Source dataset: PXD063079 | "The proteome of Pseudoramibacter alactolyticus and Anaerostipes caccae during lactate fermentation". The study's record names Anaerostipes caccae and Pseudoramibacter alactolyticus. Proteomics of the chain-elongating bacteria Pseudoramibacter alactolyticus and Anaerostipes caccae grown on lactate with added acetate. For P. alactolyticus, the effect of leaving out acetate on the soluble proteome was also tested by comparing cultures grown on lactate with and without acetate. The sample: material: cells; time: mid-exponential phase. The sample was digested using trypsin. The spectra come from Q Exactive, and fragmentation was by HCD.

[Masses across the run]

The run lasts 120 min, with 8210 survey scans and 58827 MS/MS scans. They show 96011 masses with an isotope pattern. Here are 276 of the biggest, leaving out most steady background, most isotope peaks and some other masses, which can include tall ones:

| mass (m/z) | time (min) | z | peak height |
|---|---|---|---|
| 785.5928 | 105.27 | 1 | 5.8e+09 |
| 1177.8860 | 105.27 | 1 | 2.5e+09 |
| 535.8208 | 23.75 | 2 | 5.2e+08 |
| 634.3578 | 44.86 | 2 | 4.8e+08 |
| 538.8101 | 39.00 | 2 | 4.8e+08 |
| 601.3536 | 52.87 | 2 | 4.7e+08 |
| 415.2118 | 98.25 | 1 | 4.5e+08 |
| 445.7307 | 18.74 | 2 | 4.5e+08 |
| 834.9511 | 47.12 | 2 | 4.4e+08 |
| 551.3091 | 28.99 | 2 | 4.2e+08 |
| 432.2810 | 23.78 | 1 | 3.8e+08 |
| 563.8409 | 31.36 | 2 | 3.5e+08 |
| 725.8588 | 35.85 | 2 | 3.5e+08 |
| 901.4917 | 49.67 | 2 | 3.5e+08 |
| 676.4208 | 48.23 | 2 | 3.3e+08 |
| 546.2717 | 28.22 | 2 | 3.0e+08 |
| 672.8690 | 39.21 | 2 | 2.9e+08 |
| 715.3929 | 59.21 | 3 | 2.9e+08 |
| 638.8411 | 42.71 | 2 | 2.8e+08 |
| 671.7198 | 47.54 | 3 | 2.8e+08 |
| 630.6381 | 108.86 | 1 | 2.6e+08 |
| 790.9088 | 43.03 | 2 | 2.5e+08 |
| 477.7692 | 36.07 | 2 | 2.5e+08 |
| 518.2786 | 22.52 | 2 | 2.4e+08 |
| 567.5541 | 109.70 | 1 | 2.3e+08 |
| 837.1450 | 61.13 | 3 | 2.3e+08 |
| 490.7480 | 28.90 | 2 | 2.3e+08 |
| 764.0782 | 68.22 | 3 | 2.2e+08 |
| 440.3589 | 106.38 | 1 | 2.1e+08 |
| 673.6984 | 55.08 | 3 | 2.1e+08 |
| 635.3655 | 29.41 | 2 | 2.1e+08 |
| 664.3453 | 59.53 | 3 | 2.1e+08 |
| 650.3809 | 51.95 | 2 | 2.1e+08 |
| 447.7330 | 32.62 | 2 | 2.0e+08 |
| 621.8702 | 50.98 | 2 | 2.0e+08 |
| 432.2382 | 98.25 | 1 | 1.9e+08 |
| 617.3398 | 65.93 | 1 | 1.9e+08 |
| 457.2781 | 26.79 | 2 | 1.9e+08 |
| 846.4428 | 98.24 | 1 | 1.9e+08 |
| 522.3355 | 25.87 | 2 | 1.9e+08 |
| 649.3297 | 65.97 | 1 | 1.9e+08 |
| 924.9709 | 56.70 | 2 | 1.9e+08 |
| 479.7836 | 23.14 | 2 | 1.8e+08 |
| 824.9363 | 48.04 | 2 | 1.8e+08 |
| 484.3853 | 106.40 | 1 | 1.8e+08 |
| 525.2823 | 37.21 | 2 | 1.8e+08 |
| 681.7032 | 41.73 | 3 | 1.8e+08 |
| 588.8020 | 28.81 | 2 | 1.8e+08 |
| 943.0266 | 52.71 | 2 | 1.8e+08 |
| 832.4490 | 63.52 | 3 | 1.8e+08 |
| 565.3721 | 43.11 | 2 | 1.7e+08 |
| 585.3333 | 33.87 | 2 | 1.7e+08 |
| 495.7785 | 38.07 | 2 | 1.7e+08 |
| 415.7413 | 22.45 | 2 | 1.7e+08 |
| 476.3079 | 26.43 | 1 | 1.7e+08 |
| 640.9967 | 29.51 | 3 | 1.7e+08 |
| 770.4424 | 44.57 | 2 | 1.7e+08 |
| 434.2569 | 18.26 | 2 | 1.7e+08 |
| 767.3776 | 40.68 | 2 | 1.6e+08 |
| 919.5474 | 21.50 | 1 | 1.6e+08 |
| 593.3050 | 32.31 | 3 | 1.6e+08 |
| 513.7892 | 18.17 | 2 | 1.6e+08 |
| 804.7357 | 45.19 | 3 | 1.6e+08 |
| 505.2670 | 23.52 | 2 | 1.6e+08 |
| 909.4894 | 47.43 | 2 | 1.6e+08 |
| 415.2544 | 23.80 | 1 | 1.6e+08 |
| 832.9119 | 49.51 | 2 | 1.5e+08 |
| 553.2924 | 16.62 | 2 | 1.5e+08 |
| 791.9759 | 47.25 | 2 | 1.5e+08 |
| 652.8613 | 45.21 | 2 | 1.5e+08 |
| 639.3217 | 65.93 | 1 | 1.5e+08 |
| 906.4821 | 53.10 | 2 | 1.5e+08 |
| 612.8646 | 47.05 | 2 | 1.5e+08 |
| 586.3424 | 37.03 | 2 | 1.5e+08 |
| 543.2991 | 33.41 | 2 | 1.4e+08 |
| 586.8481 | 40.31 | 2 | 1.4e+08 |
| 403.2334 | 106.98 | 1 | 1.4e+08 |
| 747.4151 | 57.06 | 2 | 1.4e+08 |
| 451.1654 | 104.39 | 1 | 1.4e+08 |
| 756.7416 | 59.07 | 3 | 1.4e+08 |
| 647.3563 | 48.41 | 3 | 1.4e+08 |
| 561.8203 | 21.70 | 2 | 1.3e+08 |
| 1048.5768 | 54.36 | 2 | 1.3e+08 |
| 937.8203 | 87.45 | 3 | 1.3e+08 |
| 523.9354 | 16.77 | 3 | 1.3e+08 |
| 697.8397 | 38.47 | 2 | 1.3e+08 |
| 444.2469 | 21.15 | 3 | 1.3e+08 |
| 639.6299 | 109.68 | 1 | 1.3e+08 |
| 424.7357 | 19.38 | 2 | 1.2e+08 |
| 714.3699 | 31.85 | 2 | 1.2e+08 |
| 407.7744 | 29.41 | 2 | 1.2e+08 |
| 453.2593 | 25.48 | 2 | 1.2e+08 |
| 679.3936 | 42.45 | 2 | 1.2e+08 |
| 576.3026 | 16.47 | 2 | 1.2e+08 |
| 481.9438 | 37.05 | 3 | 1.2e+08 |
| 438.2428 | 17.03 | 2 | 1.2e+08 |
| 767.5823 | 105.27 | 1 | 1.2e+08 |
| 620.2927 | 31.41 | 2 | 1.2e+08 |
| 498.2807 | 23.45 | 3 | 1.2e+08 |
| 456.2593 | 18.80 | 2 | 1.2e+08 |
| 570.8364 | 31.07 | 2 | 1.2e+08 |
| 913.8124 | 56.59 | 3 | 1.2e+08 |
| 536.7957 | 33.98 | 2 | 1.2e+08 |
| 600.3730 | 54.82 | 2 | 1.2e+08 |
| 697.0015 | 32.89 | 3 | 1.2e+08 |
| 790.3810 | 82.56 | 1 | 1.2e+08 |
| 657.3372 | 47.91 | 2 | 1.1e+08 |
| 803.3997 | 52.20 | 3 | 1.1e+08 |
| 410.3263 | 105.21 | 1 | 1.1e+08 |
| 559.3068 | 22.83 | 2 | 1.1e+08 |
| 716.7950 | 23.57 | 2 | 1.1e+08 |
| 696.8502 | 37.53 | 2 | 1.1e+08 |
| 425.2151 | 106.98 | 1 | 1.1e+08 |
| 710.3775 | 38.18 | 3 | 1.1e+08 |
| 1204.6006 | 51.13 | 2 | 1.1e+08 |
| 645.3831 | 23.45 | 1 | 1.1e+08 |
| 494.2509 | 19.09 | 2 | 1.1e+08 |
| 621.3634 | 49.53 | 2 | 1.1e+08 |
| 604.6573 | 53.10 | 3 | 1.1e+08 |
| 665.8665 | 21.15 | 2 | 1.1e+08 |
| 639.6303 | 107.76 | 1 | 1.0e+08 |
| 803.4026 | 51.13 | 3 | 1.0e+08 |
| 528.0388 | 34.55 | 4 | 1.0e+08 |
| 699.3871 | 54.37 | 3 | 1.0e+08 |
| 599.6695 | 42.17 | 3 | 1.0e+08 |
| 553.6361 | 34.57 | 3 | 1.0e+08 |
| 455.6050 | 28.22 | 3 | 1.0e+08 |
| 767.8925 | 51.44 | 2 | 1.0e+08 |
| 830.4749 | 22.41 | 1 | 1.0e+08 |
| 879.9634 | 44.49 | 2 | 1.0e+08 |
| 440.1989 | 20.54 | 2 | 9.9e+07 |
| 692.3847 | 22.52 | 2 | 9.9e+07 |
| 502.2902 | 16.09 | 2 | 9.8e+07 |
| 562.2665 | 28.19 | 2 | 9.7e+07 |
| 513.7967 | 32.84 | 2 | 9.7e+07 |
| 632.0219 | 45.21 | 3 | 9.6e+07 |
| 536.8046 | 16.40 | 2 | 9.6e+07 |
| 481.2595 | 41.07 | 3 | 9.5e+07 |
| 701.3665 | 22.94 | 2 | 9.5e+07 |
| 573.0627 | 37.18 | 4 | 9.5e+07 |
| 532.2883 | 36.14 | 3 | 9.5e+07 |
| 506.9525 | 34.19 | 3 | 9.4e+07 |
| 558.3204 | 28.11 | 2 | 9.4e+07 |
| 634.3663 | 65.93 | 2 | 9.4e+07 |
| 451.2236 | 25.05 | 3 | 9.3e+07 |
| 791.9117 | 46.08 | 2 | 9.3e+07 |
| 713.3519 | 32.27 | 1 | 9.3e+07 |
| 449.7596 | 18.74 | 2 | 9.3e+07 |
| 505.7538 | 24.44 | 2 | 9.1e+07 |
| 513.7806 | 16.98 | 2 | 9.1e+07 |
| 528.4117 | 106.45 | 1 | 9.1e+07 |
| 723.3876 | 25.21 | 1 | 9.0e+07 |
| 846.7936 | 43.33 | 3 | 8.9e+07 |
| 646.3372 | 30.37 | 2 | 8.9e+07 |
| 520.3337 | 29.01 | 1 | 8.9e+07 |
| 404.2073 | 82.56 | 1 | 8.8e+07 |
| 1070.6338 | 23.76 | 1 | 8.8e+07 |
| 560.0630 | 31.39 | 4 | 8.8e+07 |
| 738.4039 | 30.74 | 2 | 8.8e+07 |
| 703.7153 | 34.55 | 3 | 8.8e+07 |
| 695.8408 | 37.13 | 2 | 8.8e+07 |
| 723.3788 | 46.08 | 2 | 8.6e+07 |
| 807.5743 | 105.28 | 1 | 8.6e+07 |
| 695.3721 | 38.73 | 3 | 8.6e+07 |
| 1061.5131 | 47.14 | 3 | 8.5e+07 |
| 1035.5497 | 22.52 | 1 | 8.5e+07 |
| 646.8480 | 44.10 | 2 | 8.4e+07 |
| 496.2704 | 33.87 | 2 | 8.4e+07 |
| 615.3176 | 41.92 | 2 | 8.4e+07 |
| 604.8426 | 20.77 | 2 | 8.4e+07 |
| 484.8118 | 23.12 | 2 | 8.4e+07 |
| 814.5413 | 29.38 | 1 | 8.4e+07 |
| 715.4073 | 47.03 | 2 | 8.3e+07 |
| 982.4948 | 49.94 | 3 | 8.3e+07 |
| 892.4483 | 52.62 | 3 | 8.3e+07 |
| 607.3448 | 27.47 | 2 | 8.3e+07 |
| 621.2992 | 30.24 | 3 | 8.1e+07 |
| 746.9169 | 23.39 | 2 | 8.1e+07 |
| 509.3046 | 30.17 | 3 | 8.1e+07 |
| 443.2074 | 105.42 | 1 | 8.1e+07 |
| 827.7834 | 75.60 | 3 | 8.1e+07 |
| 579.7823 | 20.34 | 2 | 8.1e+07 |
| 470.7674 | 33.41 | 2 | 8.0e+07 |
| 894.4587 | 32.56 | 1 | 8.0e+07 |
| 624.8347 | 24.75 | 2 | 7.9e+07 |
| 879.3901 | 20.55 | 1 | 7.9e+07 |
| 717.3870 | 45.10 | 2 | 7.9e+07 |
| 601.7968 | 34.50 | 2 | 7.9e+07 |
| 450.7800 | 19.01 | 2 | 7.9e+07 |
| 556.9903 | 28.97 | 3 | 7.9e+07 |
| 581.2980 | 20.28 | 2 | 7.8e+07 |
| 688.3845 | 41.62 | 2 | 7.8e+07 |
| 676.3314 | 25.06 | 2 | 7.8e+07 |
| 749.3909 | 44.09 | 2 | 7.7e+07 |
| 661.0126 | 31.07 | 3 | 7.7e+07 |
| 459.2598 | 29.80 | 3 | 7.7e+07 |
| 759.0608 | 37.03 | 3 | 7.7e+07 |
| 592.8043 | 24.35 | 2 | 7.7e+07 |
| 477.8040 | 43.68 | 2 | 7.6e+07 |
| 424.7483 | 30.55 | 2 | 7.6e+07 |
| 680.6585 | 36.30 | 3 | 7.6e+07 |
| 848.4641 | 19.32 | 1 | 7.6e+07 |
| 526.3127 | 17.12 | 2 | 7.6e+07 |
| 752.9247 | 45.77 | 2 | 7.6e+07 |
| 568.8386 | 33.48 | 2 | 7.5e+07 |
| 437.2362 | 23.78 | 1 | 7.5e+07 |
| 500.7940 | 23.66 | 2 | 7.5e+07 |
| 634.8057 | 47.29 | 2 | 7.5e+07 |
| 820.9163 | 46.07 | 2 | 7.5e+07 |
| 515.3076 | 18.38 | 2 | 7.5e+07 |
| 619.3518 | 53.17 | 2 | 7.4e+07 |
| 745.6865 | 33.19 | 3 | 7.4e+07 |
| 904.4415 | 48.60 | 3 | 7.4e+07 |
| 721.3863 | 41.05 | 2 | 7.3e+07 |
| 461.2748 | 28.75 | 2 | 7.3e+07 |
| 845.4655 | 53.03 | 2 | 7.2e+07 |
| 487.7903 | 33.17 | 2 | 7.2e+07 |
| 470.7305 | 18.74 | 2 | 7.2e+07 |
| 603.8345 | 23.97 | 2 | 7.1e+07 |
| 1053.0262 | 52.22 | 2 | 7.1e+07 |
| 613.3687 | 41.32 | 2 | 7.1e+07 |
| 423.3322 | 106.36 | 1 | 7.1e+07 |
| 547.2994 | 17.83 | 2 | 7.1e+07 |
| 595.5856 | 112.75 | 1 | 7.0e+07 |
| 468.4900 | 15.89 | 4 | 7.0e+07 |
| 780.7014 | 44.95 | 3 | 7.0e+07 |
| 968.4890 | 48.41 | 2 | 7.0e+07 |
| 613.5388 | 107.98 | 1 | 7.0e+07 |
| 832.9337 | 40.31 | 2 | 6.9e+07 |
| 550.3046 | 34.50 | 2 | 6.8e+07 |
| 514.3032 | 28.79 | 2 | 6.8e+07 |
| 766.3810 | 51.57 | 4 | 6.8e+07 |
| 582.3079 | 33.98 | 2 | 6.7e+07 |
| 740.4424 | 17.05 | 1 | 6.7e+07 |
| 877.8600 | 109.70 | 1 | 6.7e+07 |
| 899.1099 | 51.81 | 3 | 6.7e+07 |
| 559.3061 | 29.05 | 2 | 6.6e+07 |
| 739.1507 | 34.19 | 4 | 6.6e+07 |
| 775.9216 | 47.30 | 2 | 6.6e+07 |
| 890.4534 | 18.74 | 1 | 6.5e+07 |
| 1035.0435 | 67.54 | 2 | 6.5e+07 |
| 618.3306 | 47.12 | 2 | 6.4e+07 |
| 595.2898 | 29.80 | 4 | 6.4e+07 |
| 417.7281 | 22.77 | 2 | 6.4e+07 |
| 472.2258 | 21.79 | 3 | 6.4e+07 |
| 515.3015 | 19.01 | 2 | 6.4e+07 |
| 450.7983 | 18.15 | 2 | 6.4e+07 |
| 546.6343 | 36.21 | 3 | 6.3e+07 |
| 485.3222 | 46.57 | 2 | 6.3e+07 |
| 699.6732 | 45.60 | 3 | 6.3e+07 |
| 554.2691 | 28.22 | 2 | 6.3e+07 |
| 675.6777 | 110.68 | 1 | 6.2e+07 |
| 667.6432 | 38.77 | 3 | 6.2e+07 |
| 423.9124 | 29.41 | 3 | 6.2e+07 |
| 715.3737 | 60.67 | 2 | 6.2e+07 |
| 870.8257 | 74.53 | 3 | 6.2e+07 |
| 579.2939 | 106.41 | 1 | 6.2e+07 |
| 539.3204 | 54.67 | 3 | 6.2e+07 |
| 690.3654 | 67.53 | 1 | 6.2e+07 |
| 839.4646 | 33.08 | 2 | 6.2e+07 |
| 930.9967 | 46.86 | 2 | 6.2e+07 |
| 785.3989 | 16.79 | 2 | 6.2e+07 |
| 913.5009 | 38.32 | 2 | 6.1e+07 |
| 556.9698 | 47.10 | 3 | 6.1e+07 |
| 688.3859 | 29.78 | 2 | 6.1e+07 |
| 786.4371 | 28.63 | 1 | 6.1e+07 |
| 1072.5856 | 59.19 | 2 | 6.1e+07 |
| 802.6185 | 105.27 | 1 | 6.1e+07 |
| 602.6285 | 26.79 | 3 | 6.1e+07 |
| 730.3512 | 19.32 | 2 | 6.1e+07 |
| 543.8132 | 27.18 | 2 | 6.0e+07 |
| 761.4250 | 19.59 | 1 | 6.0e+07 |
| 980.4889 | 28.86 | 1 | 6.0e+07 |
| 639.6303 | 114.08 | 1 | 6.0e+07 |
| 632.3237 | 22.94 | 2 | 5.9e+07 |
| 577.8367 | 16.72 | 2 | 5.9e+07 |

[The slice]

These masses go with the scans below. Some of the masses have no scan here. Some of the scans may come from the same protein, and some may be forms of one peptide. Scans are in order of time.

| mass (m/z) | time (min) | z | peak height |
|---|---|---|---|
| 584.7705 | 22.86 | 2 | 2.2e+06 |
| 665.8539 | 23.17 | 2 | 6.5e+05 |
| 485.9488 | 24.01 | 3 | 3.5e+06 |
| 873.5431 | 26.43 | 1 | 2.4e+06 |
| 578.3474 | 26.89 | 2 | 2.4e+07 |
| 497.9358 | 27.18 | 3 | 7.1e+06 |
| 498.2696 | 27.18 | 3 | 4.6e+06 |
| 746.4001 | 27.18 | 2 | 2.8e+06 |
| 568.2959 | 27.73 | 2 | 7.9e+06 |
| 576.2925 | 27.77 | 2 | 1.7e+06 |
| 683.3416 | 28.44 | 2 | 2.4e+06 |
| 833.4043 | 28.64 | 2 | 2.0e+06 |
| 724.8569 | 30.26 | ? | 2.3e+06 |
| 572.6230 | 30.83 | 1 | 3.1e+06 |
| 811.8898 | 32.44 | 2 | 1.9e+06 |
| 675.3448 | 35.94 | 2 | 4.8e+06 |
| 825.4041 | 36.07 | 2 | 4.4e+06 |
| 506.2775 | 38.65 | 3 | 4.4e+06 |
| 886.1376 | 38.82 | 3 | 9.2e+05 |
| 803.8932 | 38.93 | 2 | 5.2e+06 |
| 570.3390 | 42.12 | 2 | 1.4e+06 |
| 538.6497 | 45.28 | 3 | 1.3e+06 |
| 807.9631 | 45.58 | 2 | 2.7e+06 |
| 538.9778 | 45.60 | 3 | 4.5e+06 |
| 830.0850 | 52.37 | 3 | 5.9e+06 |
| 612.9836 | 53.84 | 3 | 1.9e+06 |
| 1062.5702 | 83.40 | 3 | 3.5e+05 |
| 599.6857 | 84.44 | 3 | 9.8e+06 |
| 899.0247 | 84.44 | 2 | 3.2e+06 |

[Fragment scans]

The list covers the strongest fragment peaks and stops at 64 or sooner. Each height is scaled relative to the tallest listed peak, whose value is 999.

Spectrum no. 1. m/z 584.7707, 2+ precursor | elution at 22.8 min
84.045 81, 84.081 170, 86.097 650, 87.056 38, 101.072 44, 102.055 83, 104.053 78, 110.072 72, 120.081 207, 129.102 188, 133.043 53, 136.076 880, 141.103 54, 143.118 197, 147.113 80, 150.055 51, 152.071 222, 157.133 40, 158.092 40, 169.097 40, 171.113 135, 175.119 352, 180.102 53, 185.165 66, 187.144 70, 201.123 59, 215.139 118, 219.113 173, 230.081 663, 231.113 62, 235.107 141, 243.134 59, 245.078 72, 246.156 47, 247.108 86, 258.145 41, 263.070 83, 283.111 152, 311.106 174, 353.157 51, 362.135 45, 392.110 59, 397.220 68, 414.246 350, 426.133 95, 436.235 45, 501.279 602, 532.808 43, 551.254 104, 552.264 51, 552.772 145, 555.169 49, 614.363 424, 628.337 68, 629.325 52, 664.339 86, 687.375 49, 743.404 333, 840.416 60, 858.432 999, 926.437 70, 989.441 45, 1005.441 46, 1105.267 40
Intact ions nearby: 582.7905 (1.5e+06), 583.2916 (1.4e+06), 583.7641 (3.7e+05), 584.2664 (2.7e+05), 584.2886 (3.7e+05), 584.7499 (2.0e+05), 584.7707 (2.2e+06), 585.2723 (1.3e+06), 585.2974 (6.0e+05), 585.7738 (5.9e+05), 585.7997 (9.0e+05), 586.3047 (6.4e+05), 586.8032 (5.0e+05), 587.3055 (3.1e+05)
Interpretation: YM[Oxidation]DELSPAAR [0.99]
Annotation:
imm(E-H2O)	84.045
imm(L/I)	86.097
imm(E)	102.055
imm(M)	104.053
imm(Y)	136.076
internal PA-CO	141.103
y1-NH3	158.092
internal PA	169.097
y1	175.119
internal LS	201.123
internal EL-CO	215.139
internal EL	243.134
internal DE	245.078
y2	246.156
b2-CH4SO	247.108
internal M[Oxidation]D	263.070
a2	283.111
b2	311.106
b3-CH4SO	362.135
internal M[Oxidation]DE	392.110
y4-NH3	397.220
y4	414.246
b3	426.133
y5	501.279
prec-CH4SO++	552.772
y6	614.363
y7	743.404
y8-H2O	840.416
y8	858.432

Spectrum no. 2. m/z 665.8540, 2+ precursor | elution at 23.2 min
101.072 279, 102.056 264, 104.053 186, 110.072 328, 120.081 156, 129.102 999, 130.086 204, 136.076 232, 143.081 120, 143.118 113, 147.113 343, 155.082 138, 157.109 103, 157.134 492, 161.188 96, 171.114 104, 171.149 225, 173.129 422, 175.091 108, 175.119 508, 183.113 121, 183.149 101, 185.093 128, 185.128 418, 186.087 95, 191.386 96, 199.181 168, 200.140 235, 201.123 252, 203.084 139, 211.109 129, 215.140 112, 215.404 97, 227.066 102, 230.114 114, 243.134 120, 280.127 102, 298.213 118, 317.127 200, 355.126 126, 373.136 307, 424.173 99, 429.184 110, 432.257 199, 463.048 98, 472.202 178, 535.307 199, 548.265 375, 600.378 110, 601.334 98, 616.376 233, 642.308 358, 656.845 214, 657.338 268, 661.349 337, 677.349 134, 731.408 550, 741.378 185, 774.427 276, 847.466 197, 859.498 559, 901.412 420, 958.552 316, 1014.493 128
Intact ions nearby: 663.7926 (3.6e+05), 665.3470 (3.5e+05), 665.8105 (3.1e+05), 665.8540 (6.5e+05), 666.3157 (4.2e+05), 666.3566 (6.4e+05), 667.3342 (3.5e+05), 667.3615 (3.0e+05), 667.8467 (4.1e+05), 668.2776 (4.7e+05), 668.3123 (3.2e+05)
Interpretation: EDQVKDAISAVR [0.99]
Annotation:
imm(Q)	101.072
a1	102.056
y1-H2O	157.109
y1	175.119
b2-H2O	227.066
b3-H2O	355.126
b3	373.136
y4	432.257
b4	472.202
y10-NH3++	535.307
y11++	601.334
y6	616.376
prec-H2O++	656.845
prec-NH3++	657.338
y7	731.408
y8	859.498
y9	958.552

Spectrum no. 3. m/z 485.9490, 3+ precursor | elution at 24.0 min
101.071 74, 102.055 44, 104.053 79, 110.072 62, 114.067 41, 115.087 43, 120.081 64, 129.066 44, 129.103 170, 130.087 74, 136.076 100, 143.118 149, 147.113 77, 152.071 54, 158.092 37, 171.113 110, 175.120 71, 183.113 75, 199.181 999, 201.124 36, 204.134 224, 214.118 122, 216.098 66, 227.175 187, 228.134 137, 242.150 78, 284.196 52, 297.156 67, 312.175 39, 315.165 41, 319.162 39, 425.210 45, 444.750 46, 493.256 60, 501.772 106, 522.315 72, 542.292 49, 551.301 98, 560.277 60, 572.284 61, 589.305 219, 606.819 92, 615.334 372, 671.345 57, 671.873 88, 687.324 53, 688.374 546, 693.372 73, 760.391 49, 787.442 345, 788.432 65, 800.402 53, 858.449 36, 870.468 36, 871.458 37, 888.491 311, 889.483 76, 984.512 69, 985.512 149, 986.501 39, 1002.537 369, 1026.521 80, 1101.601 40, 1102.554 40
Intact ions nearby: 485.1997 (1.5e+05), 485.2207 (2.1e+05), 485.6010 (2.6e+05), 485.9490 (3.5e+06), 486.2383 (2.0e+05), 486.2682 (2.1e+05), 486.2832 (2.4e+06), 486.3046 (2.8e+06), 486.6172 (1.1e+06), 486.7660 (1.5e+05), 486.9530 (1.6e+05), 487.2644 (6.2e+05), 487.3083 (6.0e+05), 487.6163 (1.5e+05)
Interpretation: LIGAVNTVVNRDGK [0.99]
Annotation:
internal GA-CO	101.071
internal GA	129.066
y1-H2O	129.103
y1-NH3	130.087
internal IG-CO	143.118
y1	147.113
internal IG	171.113
internal TV-H2O	183.113
a2	199.181
internal TV	201.124
y2	204.134
internal VN	214.118
internal NT	216.098
b2	227.175
internal GAV	228.134
internal IGA	242.150
b3	284.196
internal VNT-H2O	297.156
internal VNT	315.165
y3	319.162
y8++	444.750
y9-NH3++	493.256
y9++	501.772
y10++	551.301
y5-NH3	572.284
y5	589.305
y12-NH3++	606.819
y12++	615.334
y6-NH3	671.345
y13++	671.873
y6	688.374
y7	787.442
y8-NH3	871.458
y8	888.491
y9-NH3	985.512
y9	1002.537
y10	1101.601

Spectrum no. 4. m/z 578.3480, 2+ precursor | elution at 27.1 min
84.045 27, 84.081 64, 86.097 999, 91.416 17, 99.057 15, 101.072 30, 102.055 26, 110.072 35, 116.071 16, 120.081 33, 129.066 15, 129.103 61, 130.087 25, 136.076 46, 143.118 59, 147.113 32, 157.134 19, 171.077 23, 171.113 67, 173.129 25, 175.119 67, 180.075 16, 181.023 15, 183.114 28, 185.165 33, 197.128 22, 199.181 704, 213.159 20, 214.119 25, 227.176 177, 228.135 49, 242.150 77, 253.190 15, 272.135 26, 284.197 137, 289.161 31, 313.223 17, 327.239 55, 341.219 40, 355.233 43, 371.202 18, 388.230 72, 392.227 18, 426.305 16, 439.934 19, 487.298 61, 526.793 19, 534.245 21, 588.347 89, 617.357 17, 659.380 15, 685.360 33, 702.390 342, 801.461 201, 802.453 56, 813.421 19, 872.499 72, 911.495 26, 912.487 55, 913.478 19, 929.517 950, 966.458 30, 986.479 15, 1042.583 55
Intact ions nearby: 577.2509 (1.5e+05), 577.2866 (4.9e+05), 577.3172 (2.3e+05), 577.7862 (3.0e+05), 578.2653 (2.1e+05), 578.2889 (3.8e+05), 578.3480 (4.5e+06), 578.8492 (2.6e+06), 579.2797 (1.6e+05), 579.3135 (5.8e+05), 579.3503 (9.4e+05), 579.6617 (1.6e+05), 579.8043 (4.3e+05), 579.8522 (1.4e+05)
Relative to scan 3, the neutral mass is about 300.14 Da lighter. Recurring here: scan 3's b2 and b3. Moved by the same mass: that scan's y5 to 289.161 (y2 here), y6 to 388.230 (y3 here), y7 to 487.298 (y4 here), y8 to 588.347 (y5 here), y9 to 702.390 (y6 here).
Interpretation: LIGAVNTVVNR [0.99]
Annotation:
imm(L/I)	86.097
internal GA-CO	101.072
internal GA	129.066
internal IG-CO	143.118
internal IG	171.113
y1	175.119
a2	199.181
internal VN	214.119
b2	227.176
internal GAV	228.135
internal IGA	242.150
y2-NH3	272.135
b3	284.197
y2	289.161
a4	327.239
internal IGAV	341.219
b4	355.233
y3-NH3	371.202
y3	388.230
y7-H2O++	392.227
y4	487.298
y5	588.347
y6-NH3	685.360
y6	702.390
y7	801.461
y8	872.499
y9-NH3	912.487
y9	929.517

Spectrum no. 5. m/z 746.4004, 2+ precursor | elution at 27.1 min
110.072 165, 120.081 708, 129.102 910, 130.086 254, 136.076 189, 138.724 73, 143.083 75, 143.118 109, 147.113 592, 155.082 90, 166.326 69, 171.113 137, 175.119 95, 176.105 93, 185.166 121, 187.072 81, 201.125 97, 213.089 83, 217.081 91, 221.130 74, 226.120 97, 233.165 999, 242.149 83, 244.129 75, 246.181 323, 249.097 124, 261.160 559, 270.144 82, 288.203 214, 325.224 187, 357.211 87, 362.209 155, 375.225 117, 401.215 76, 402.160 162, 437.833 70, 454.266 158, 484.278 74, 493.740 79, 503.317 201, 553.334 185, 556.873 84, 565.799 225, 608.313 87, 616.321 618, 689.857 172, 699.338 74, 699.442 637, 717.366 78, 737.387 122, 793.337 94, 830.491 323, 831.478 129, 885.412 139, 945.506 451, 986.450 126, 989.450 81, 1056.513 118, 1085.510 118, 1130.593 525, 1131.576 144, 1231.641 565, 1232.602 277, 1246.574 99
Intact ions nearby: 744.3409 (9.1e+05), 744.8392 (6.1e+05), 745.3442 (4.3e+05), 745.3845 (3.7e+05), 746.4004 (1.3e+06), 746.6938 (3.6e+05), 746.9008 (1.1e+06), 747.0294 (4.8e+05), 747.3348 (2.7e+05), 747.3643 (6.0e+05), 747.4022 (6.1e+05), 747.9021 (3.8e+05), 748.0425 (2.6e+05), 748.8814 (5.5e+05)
Interpretation: LFTGQDMPVKEVK [0.99]
Annotation:
imm(F)	120.081
y1-H2O	129.102
y1-NH3	130.086
y1	147.113
a2	233.165
y2	246.181
b2	261.160
internal PVK	325.224
y3-H2O	357.211
b3	362.209
y3	375.225
b4-H2O	401.215
internal TGQD	402.160
internal PVKE	454.266
y4	503.317
internal PVKEV	553.334
y10++	565.799
y11++	616.321
y12++	689.857
y6	699.442
prec-H2O++	737.387
y7	830.491
y8	945.506
y10	1130.593
y11	1231.641

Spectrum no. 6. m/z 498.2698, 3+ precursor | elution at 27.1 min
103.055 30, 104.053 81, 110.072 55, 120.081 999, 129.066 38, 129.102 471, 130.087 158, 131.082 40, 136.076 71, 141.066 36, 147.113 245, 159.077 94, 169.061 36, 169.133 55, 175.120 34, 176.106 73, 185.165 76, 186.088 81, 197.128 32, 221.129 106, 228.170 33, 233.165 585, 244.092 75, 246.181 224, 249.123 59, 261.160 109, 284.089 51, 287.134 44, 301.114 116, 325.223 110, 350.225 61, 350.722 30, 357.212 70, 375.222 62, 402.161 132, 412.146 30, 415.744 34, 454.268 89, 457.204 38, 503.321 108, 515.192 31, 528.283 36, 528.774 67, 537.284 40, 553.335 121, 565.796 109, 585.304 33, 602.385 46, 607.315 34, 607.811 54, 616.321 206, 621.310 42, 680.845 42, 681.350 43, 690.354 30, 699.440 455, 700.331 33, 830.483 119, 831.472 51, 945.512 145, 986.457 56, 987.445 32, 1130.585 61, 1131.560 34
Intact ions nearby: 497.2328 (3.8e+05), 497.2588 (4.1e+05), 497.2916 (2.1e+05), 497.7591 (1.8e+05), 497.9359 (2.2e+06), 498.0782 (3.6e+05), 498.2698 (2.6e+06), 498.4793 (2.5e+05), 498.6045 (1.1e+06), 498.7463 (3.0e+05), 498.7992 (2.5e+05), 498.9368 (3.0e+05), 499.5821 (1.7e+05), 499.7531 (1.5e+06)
Interpretation: LFTGQDMPVKEVK at M+1 [0.99]
Annotation:
imm(M)	104.053
imm(F)	120.081
y1-H2O	129.102
y1-NH3	130.087
internal TG-CO	131.082
internal TG-H2O	141.066
y1	147.113
internal TG	159.077
internal PV-CO	169.133
internal GQ	186.088
internal PV	197.128
internal FT-CO	221.129
y2-H2O	228.170
a2	233.165
internal QD	244.092
y2	246.181
internal FT	249.123
b2	261.160
internal TGQ	287.134
internal GQD	301.114
internal PVK	325.223
y6++	350.225
y3-H2O	357.212
y3	375.222
internal TGQD	402.161
y7++	415.744
internal PVKE	454.268
y4	503.321
y9-H2O++	528.283
y9-NH3++	528.774
y9++	537.284
internal PVKEV	553.335
y10++	565.796
y5	602.385
y11-H2O++	607.315
y11-NH3++	607.811
y11++	616.321
y12-H2O++	680.845
y12-NH3++	681.350
y6	699.440
y7	830.483
y8	945.512
y10	1130.585

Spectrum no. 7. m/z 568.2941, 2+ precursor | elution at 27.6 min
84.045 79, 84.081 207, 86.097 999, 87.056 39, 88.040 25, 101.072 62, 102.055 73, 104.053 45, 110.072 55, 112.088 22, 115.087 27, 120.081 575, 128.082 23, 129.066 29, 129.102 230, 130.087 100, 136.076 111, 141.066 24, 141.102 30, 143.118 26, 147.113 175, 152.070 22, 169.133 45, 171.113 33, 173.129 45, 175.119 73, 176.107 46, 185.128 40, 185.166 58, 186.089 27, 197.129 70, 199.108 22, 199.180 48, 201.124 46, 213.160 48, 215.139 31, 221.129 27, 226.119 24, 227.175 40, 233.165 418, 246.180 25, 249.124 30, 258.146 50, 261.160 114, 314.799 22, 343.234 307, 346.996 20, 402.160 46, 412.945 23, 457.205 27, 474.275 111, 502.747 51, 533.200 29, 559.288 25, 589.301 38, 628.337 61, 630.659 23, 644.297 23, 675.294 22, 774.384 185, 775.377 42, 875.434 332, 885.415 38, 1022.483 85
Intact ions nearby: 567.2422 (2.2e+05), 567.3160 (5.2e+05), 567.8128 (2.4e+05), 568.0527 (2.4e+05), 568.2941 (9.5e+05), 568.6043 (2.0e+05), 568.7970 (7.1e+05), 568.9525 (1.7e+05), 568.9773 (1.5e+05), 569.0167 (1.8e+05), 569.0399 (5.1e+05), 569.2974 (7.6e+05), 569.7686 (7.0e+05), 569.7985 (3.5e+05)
Compared with scan 5, this peptide measures about 356.21 Da lighter. The peaks in common include that scan's b2, y1 and y2. Shifted by that mass: that scan's y6 to 343.234 (y3 here), y7 to 474.275 (y4 here), y8 to 589.301 (y5 here), y10 to 774.384 (y7 here), y11 to 875.434 (y8 here).
Interpretation: LFTGQDMPVK [0.99]
Annotation:
imm(Q-NH3)	84.045
imm(K-NH3)	84.081
imm(L/I)	86.097
imm(D)	88.040
imm(Q)	101.072
imm(M)	104.053
imm(F)	120.081
y1-H2O	129.102
y1-NH3	130.087
y1	147.113
internal PV-CO	169.133
internal GQ	186.089
internal PV	197.129
internal FT-CO	221.129
a2	233.165
y2	246.180
internal FT	249.124
b2	261.160
y3	343.234
internal TGQD	402.160
y4	474.275
y9-H2O++	502.747
prec-H2O++	559.288
y5	589.301
b6-H2O	644.297
y7	774.384
y8	875.434

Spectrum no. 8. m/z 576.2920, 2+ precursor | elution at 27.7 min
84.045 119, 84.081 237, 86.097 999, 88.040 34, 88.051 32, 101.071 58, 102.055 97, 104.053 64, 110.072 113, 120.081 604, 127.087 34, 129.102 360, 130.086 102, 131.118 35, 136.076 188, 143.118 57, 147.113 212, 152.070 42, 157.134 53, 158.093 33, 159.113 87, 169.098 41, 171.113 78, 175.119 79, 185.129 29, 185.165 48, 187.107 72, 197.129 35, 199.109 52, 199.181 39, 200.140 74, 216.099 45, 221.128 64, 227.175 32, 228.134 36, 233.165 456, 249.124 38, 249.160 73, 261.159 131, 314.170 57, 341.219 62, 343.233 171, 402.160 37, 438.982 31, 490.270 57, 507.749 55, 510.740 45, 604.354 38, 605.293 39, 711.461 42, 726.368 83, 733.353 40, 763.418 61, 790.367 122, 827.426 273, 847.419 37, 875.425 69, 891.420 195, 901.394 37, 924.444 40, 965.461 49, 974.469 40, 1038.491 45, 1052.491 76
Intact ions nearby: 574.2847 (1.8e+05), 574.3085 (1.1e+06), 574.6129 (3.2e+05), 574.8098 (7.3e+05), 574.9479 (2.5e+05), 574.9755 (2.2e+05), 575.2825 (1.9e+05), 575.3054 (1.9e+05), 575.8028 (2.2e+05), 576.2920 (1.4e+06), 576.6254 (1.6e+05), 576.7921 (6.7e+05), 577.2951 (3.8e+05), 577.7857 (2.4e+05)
Against scan 7, the neutral mass is about 16.00 Da heavier. The peaks in common include scan 7's b2, y1 and y3. Moved by the same mass: that scan's y4 to 490.270, y5 to 605.293, y7 to 790.367, y8 to 891.420.
Interpretation: LFTGQDM[Oxidation]PVK [0.99]
Annotation:
imm(Q-NH3)	84.045
imm(K-NH3)	84.081
imm(L/I)	86.097
imm(D)	88.040
imm(Q)	101.071
imm(M)	104.053
imm(F)	120.081
y1-H2O	129.102
y1-NH3	130.086
y1	147.113
internal PV	197.129
internal FT-CO	221.128
a2	233.165
internal FT	249.124
b2	261.159
y3	343.233
internal TGQD	402.160
y4	490.270
y9-H2O++	510.740
y5	605.293
y6	733.353
y7	790.367
y8-CH4SO	827.426
y8	891.420
y9	1038.491

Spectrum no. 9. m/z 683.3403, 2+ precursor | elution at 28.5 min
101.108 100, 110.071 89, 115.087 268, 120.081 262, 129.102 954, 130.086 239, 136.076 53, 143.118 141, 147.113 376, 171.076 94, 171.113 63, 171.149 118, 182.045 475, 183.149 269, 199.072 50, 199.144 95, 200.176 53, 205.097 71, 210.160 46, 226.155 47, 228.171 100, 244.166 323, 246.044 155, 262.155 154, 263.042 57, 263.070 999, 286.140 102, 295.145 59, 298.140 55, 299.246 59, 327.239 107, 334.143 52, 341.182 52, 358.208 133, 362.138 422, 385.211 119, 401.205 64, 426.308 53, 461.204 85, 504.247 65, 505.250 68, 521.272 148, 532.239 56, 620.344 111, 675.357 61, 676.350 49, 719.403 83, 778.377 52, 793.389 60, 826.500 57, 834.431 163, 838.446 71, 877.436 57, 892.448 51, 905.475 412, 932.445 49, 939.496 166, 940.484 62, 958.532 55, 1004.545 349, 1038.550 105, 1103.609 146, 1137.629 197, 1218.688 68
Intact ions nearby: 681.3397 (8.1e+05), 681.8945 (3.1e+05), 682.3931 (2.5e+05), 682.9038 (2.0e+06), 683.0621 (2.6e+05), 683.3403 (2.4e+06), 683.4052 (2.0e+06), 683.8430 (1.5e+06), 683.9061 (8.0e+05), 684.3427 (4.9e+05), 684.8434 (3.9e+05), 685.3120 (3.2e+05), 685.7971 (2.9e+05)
Interpretation: DM[Oxidation]VVADVVYNPK [0.99]
Annotation:
imm(K)	101.108
y1-H2O	129.102
y1-NH3	130.086
imm(Y)	136.076
internal VA-CO	143.118
y1	147.113
internal VA	171.113
internal VV-CO	171.149
b2-CH4SO	199.072
internal VV	199.144
y2-H2O	226.155
y2	244.166
b2	263.070
internal VAD	286.140
b3-CH4SO	298.140
a3	334.143
y3-NH3	341.182
y3	358.208
b3	362.138
internal VVAD	385.211
b4	461.204
y4-NH3	504.247
y4	521.272
b5	532.239
y5	620.344
y6	719.403
y7	834.431
y8	905.475
y9	1004.545
y10	1103.609

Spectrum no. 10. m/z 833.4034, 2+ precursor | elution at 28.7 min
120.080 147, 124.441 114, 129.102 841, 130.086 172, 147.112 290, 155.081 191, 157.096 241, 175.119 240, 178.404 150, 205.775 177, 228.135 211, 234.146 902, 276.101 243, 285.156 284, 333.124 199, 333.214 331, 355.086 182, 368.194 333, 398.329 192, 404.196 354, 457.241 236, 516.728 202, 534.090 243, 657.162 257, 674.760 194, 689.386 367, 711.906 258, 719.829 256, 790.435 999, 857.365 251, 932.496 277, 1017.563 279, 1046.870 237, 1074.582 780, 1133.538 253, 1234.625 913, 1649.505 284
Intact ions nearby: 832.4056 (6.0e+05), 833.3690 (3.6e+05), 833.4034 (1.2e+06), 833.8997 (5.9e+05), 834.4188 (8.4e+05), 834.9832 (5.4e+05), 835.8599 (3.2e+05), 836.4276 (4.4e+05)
Interpretation: GVAGM[Oxidation]C[Carbamidomethyl]GNITNELVSK [0.99]
Annotation:
a2	129.102
y1-NH3	130.086
y1	147.112
b2	157.096
b3	228.135
y2	234.146
internal AGM[Oxidation]	276.101
b4	285.156
y3	333.214
b5-CH4SO	368.194
y6	689.386
y7	790.435
y9	1017.563
y10	1074.582
y11	1234.625

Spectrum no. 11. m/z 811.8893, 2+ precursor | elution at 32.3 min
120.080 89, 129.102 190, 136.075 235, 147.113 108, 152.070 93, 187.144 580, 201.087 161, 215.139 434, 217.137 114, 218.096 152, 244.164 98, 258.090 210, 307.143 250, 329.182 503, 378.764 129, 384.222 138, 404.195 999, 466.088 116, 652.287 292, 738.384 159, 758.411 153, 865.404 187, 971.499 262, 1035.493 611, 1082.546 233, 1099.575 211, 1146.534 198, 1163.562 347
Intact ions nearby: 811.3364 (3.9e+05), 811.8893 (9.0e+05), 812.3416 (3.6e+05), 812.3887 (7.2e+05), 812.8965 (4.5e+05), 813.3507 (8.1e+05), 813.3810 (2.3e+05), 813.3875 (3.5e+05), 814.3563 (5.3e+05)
Interpretation: TLNMQGLNVTM[Oxidation]PC[Carbamidomethyl]K [0.99]
Annotation:
y1-H2O	129.102
y1	147.113
a2	187.144
b2	215.139
internal PC[Carbamidomethyl]	258.090
y2	307.143
b3	329.182
internal GLNV	384.222
y3	404.195
y5	652.287
y7	865.404
b9	971.499
y9	1035.493
y10-NH3	1146.534
y10	1163.562

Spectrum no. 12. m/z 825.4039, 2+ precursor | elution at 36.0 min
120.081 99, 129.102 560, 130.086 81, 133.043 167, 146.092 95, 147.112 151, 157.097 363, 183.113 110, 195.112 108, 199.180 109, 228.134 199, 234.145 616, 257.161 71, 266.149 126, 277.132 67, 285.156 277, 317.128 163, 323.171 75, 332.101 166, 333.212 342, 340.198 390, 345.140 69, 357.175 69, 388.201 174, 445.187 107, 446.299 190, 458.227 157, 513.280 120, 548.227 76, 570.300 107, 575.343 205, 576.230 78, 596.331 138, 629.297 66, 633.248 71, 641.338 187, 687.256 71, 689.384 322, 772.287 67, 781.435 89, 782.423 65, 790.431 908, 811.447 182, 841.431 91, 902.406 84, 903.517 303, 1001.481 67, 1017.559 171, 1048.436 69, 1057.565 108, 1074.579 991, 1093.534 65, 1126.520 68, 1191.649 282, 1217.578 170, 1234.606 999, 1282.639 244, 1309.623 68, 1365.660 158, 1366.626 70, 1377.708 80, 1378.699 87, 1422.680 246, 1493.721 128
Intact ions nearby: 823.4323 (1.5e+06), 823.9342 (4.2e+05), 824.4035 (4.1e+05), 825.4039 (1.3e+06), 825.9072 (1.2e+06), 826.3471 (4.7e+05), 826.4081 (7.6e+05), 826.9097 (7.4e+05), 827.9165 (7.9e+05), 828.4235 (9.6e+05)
Relative to scan 10, this peptide measures about 16.00 Da lighter. The peaks in common include scan 10's y1, y2, y3, y6, y7, y9, y10 and y11.
Interpretation: GVAGMC[Carbamidomethyl]GNITNELVSK [0.99]
Annotation:
a2	129.102
y1-NH3	130.086
imm(C(cam))	133.043
y1	147.112
b2	157.097
b3	228.134
y2	234.145
a4	257.161
b4	285.156
internal C[Carbamidomethyl]GN	332.101
y3	333.212
internal TNE	345.140
internal NEL	357.175
internal C[Carbamidomethyl]GNI	445.187
y4	446.299
internal ITNE	458.227
y5	575.343
b6	576.230
b7	633.248
y6	689.384
y7	790.431
y8	903.517
y9	1017.559
y10-NH3	1057.565
y10	1074.579
y11-NH3	1217.578
y11	1234.606
y12	1365.660
y13	1422.680
y14	1493.721

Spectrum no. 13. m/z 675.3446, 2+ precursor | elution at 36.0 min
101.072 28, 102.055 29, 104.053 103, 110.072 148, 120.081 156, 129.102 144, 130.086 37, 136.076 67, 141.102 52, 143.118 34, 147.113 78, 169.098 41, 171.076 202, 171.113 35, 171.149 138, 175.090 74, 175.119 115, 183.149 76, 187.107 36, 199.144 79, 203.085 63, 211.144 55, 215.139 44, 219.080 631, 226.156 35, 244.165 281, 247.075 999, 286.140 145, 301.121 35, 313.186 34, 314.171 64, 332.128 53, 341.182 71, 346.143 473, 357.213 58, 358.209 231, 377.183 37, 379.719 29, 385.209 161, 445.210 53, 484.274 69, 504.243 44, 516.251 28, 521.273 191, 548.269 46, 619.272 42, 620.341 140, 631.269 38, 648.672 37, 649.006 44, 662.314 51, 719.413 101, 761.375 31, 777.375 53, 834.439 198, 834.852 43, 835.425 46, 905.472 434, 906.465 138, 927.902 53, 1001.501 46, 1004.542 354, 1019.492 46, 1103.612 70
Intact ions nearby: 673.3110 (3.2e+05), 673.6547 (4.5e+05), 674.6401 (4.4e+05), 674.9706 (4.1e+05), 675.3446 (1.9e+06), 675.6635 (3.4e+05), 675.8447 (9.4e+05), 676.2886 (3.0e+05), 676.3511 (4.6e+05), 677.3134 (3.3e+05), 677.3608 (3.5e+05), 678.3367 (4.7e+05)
Compared with scan 9, this peptide measures about 15.99 Da lighter. Recurring here: that scan's y3, y4, y5, y6, y7, y8, y9 and y10. Moved by the same mass: scan 9's b2 to 247.075, b3 to 346.143, b4 to 445.210, b5 to 516.251.
Interpretation: DMVVADVVYNPK [0.99]
Annotation:
imm(M)	104.053
y1-H2O	129.102
y1-NH3	130.086
imm(Y)	136.076
internal VA-CO	143.118
y1	147.113
internal VA	171.113
internal VV-CO	171.149
internal VV	199.144
a2	219.080
y2-H2O	226.156
y2	244.165
b2	247.075
internal VAD	286.140
internal DVV	314.171
y3-NH3	341.182
b3	346.143
y3	358.209
internal VYN	377.183
internal VVAD	385.209
b4	445.210
y4-NH3	504.243
b5	516.251
y4	521.273
y5	620.341
b6	631.269
y6	719.413
y7	834.439
y8	905.472
y9	1004.542
y10	1103.612

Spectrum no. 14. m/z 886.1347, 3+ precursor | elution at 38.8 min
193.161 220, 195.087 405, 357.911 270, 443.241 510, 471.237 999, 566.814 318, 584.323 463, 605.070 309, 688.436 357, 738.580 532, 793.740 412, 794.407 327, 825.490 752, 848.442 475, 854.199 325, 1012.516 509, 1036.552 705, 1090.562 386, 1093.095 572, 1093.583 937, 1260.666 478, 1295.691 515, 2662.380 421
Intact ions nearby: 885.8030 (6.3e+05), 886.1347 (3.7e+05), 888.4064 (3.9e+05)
Interpretation: LYGHITDGEGFVANLKDHGVSIGKK at M+1 [0.60]; other [0.40]
Annotation:
a4	443.241
b4	471.237
b5	584.323
y7	688.436
b15++	794.407
y8	825.490
y20++	1036.552
y21++	1093.095

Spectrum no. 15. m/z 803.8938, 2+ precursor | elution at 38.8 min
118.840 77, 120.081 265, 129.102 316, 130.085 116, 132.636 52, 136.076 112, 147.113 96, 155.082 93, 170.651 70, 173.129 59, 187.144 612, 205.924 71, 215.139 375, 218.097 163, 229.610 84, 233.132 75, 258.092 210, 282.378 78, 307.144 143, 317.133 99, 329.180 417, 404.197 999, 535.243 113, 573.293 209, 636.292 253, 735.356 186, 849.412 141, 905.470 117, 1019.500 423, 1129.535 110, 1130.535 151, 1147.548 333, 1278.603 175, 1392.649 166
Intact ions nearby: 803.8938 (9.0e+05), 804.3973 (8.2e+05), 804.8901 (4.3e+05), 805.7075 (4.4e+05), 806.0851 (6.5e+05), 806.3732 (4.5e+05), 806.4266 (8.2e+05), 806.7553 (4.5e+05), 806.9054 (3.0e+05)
Relative to scan 11, the neutral mass is about 15.99 Da lighter. Shared peaks include scan 11's b2, b3, y1, y2 and y3. Shifted by that mass: scan 11's y5 to 636.292, y9 to 1019.500, y10 to 1147.548.
Interpretation: TLNMQGLNVTMPC[Carbamidomethyl]K [0.99]
Annotation:
y1-H2O	129.102
y1-NH3	130.085
y1	147.113
a2	187.144
b2	215.139
internal PC[Carbamidomethyl]	258.092
y2	307.144
b3	329.180
y3	404.197
y4	535.243
y5	636.292
y6	735.356
y9	1019.500
y10-NH3	1130.535
y10	1147.548
y11	1278.603
y12	1392.649

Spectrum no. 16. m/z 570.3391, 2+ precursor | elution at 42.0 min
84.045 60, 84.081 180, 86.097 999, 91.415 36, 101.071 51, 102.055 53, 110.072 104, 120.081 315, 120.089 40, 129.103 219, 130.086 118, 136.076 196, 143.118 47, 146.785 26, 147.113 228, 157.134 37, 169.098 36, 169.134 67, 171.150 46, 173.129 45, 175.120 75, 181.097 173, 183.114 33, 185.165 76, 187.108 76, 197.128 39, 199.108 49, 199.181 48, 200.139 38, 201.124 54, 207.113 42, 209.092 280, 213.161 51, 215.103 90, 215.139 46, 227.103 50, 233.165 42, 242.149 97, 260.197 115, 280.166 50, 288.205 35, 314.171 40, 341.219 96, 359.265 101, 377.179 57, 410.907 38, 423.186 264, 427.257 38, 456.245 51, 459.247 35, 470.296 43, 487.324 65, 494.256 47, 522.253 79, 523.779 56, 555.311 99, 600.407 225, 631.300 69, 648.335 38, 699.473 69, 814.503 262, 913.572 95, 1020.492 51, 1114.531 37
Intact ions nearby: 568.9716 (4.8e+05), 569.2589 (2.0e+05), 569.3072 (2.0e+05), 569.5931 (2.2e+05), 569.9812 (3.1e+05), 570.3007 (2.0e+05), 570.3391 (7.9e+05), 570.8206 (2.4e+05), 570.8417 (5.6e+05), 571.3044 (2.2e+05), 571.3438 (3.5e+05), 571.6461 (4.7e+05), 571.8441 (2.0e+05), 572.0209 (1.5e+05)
Interpretation: EPVDVLQVIK [0.99]
Annotation:
imm(E-H2O)	84.045
imm(K-NH3)	84.081
imm(L/I)	86.097
imm(Q)	101.071
a1	102.055
y1-H2O	129.103
y1-NH3	130.086
y1	147.113
internal PV-CO	169.134
internal VL-CO	185.165
internal VD-CO	187.108
internal PV	197.128
a2	199.108
b2-H2O	209.092
internal VL	213.161
internal VD	215.103
b2	227.103
internal LQ	242.149
y2	260.197
internal VDV	314.171
internal VLQ	341.219
y3	359.265
b4-H2O	423.186
internal VDVL	427.257
internal DVLQ	456.245
y4-NH3	470.296
y4	487.324
b5-H2O	522.253
y5	600.407
y6	699.473
y7	814.503
y8	913.572

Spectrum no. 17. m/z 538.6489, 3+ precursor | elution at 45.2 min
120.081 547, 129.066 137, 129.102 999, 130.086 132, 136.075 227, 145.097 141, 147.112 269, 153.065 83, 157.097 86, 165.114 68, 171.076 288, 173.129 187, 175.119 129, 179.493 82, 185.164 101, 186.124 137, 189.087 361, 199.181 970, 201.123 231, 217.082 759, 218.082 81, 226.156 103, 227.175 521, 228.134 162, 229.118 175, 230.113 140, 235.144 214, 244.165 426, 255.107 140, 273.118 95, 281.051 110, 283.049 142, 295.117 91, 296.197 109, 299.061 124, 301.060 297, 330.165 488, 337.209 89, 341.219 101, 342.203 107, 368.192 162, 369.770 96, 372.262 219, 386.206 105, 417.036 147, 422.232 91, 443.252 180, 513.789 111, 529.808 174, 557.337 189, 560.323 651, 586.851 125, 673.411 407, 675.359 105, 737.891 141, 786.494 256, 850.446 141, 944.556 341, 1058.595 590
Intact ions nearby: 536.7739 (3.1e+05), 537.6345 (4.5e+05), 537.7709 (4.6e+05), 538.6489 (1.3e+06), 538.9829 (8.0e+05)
Interpretation: TDILINGTLLGMKPK [0.99]
Annotation:
y1-H2O	129.102
y1-NH3	130.086
y1	147.112
a2	189.087
b2	217.082
b2 13C	218.082
y2-H2O	226.156
y2	244.165
internal NGT-H2O	255.107
internal NGT	273.118
b3	330.165
y6++	337.209
internal LIN	341.219
internal DIL	342.203
y3	372.262
internal INGT	386.206
b4	443.252
y10++	529.808
y5	560.323
y6	673.411
y7	786.494
y9	944.556
y10	1058.595

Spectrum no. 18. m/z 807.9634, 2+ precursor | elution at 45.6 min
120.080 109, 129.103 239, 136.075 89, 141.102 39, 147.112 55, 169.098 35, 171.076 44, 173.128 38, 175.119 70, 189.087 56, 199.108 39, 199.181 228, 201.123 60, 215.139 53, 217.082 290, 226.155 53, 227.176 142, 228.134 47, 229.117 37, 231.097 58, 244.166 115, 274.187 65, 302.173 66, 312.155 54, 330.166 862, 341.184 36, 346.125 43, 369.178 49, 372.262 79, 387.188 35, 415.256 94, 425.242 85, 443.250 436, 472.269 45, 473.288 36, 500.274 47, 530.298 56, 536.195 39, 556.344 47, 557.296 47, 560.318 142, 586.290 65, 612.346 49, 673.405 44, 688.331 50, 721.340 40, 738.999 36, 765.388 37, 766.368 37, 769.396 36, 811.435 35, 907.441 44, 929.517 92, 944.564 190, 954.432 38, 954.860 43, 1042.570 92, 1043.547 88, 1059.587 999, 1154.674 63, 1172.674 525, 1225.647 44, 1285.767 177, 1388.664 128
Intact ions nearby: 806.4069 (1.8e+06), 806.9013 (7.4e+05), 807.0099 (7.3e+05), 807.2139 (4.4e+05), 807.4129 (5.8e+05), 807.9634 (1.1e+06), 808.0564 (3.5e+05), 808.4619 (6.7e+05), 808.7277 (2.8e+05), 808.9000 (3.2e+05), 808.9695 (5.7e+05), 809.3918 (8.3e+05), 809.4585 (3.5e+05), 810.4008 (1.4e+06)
Compared with scan 17, the neutral mass is about 0.99 Da heavier. The peaks in common include that scan's b3, b4, y1, y2, y3, y5, y6 and y9. Shifted by that mass, divided by the ion's charge: that scan's y10 to 1059.587, y10++ to 530.298.
Interpretation: TDILIN[Deamidated]GTLLGMKPK [0.99]
Annotation:
y1-H2O	129.103
y1	147.112
a2	189.087
internal IL-CO	199.181
internal DI-CO	201.123
internal TL	215.139
b2	217.082
y2-H2O	226.155
internal IL	227.176
internal DI	229.117
y2	244.166
a3	302.173
b3-H2O	312.155
b3	330.166
y3	372.262
internal IN[Deamidated]GT	387.188
a4	415.256
b4-H2O	425.242
b4	443.250
y10++	530.298
y5	560.318
y6	673.405
y9	944.564
y10-NH3	1042.570
y10	1059.587
y11-H2O	1154.674
y11	1172.674
b12-H2O	1225.647
y12	1285.767

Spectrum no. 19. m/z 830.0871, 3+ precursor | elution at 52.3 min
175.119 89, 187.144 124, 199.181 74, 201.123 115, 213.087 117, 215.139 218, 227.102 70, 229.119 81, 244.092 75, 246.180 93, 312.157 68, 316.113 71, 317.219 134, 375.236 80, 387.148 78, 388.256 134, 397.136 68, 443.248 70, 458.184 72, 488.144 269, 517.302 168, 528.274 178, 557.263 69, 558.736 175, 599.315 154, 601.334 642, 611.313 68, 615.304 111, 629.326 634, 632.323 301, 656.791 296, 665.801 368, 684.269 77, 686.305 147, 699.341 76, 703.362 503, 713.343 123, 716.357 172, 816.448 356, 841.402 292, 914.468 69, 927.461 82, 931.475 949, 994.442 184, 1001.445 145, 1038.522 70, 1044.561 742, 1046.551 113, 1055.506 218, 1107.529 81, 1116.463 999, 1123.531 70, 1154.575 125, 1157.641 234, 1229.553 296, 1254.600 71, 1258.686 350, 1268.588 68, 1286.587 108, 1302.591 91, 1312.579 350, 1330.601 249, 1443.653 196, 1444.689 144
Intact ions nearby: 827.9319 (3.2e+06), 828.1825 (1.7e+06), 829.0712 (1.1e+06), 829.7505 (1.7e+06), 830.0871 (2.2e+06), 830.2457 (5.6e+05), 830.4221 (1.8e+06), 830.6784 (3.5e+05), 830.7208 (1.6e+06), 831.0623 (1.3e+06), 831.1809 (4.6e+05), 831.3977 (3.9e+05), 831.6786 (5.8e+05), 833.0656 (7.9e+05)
Interpretation: LREETPDC[Carbamidomethyl]DITLIDLADEAAVK at M+1 [0.99]
Annotation:
internal IT-CO	187.144
internal DI-CO	201.123
internal PD	213.087
internal IT	215.139
internal DI	229.119
y2	246.180
internal ADE	316.113
y3	317.219
internal ADEA	387.148
y4	388.256
internal DITL	443.248
internal PDC[Carbamidomethyl]D	488.144
y5	517.302
b4	528.274
b9++	558.736
a5	601.334
b5-H2O	611.313
y6-NH3	615.304
b5	629.326
y6	632.323
b11-H2O++	656.791
b11++	665.801
y7	703.362
b12-H2O++	713.343
y8	816.448
b7	841.402
y9	931.475
b8	1001.445
y10	1044.561
b9	1116.463
y11	1157.641
b10	1229.553
y12	1258.686
b11-H2O	1312.579
b11	1330.601
b12	1443.653

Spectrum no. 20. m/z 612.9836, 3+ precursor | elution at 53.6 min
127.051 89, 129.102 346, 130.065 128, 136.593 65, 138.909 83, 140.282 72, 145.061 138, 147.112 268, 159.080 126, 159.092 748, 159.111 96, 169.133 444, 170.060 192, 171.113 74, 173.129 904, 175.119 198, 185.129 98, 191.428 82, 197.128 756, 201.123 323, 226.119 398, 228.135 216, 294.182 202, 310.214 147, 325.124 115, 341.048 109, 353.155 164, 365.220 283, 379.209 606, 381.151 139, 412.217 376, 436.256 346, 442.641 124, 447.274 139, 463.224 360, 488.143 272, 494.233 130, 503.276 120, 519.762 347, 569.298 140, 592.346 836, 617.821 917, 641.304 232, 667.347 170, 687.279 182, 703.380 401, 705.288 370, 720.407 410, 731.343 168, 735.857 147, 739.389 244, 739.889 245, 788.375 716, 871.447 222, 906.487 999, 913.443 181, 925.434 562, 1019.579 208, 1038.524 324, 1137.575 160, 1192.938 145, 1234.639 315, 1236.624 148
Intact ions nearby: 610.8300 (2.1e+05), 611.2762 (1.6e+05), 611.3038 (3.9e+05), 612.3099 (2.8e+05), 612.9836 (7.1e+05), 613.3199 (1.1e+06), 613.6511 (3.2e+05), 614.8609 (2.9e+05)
Interpretation: TVQGDGM[Oxidation]LLWQGVAAFK [0.99]
Annotation:
y1-H2O	129.102
y1	147.112
imm(W)	159.092
a2	173.129
b2	201.123
internal GVA	228.135
y2	294.182
y3	365.220
y4	436.256
y6	592.346
b7-H2O	687.279
y7-NH3	703.380
b7	705.288
y7	720.407
y8	906.487
b9-H2O	913.443
y9	1019.579

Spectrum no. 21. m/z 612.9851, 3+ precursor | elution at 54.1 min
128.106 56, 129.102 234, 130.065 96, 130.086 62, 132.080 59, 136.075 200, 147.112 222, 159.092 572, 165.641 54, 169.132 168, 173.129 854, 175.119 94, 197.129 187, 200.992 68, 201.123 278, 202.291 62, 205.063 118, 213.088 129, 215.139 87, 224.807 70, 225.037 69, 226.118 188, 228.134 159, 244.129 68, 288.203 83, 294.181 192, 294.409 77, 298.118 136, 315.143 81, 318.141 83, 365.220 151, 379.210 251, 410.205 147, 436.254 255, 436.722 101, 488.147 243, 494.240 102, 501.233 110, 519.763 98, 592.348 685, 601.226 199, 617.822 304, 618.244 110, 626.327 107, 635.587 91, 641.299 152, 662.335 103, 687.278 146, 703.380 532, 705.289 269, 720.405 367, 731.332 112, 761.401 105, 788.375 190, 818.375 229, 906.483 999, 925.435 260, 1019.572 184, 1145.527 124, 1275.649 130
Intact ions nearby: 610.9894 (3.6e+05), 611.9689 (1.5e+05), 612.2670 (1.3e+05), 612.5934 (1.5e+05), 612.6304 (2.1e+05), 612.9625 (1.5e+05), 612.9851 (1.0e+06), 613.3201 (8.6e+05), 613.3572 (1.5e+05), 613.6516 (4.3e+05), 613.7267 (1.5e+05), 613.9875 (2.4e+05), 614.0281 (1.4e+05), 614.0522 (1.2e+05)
The same precursor as scan 20 and at about the same time. Recurring here: scan 20's y1, y2, y3, y4, y6, y7, y8 and y9.
Interpretation: TVQGDGM[Oxidation]LLWQGVAAFK [0.99]
Annotation:
y1-H2O	129.102
y1-NH3	130.086
y1	147.112
imm(W)	159.092
a2	173.129
b2	201.123
internal GM[Oxidation]	205.063
internal VQ	228.134
y2	294.181
internal WQ	315.143
y3	365.220
y4	436.254
b5	501.233
y6	592.348
b7-H2O	687.278
y7-NH3	703.380
b7	705.289
y7	720.405
b8	818.375
y8	906.483
y9	1019.572

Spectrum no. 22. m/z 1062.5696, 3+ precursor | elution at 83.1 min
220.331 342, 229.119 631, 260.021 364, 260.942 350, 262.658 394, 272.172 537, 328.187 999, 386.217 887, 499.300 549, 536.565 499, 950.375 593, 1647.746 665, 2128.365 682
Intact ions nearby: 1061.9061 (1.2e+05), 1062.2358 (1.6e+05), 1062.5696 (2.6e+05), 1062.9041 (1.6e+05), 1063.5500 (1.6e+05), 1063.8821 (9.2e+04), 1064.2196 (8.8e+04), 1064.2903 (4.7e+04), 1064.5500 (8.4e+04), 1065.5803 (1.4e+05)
Interpretation: DIVIFGAGGAATAILVQC[Carbamidomethyl]ALDGANSVTVINPR at M+2 [0.55]; other [0.45]
Annotation:
b2	229.119
y2	272.172
b3	328.187
y3	386.217
y4	499.300

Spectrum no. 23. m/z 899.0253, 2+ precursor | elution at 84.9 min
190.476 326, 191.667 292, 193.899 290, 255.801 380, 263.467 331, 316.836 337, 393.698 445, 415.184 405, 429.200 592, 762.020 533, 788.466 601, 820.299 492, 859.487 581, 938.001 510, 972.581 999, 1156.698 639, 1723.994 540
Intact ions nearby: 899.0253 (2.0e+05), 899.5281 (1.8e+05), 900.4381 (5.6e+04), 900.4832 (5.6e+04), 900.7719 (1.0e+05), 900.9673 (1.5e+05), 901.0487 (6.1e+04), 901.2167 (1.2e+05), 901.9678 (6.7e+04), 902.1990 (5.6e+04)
Interpretation: IADEVIAIIAGLAATEVK [0.90]
Annotation:
internal ADEV	415.184
b4	429.200
y8	788.466
y9	859.487
y10	972.581
y12	1156.698

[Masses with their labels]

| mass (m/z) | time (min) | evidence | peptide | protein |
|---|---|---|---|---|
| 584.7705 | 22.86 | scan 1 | YM[Oxidation]DELSPAAR | aroE |
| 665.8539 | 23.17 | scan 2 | EDQVKDAISAVR | aroE |
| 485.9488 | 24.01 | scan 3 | LIGAVNTVVNRDGK | aroE |
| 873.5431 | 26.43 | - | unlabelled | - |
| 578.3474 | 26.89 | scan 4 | LIGAVNTVVNR | aroE |
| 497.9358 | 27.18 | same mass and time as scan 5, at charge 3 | LFTGQDMPVKEVK | aroE |
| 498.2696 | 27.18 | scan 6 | LFTGQDMPVKEVK at M+1 | aroE |
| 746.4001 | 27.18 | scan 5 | LFTGQDMPVKEVK | aroE |
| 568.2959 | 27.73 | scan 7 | LFTGQDMPVK | aroE |
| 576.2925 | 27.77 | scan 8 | LFTGQDM[Oxidation]PVK | aroE |
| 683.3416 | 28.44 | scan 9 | DM[Oxidation]VVADVVYNPK | aroE |
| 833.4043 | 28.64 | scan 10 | GVAGM[Oxidation]C[Carbamidomethyl]GNITNELVSK | Alkaline shock protein 23 (B0MDS3) |
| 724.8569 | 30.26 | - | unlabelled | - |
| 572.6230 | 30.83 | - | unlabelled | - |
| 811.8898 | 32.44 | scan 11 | TLNMQGLNVTM[Oxidation]PC[Carbamidomethyl]K | aroE |
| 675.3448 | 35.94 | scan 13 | DMVVADVVYNPK | aroE |
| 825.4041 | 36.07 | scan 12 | GVAGMC[Carbamidomethyl]GNITNELVSK | Alkaline shock protein 23 (B0MDS3) |
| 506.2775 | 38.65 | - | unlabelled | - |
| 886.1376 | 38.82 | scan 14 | LYGHITDGEGFVANLKDHGVSIGKK at M+1 (uncertain) | aroE, if the peptide is right |
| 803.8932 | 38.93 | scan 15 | TLNMQGLNVTMPC[Carbamidomethyl]K | aroE |
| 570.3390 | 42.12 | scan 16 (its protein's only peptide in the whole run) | EPVDVLQVIK | HD domain-containing protein (B0MGQ3) (rests on one peptide) |
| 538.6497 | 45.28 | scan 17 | TDILINGTLLGMKPK | aroE |
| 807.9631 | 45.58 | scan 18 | TDILIN[Deamidated]GTLLGMKPK | aroE |
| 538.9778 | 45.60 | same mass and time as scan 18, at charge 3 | TDILIN[Deamidated]GTLLGMKPK | aroE |
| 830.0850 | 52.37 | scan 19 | LREETPDC[Carbamidomethyl]DITLIDLADEAAVK at M+1 | aroE |
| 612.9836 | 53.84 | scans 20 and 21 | TVQGDGM[Oxidation]LLWQGVAAFK | aroE |
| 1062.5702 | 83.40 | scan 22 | DIVIFGAGGAATAILVQC[Carbamidomethyl]ALDGANSVTVINPR at M+2 (uncertain) | aroE, if the peptide is right |
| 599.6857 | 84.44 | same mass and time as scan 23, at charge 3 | IADEVIAIIAGLAATEVK | Alkaline shock protein 23 (B0MDS3) |
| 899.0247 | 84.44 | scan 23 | IADEVIAIIAGLAATEVK | Alkaline shock protein 23 (B0MDS3) |

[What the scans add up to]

- Scans 1, 2, 3, 4, 5, 6, 7, 8, 9, 11, 13, 15, 17, 18, 19, 20 and 21: 11 peptides of Shikimate dehydrogenase (NADP(+)) (aroE, B0ME96, Anaerostipes caccae). These scans cover residues 48-73, 79-102, 173-194, 200-214, 229-240 and 255-284 of its 289 residues. Scans 14 and 22 may belong here too.
- Scans 10, 12 and 23: 2 peptides of Alkaline shock protein 23 (ANACAC_01716, B0MDS3, Anaerostipes caccae). These scans cover residues 21-54 of its 125 residues.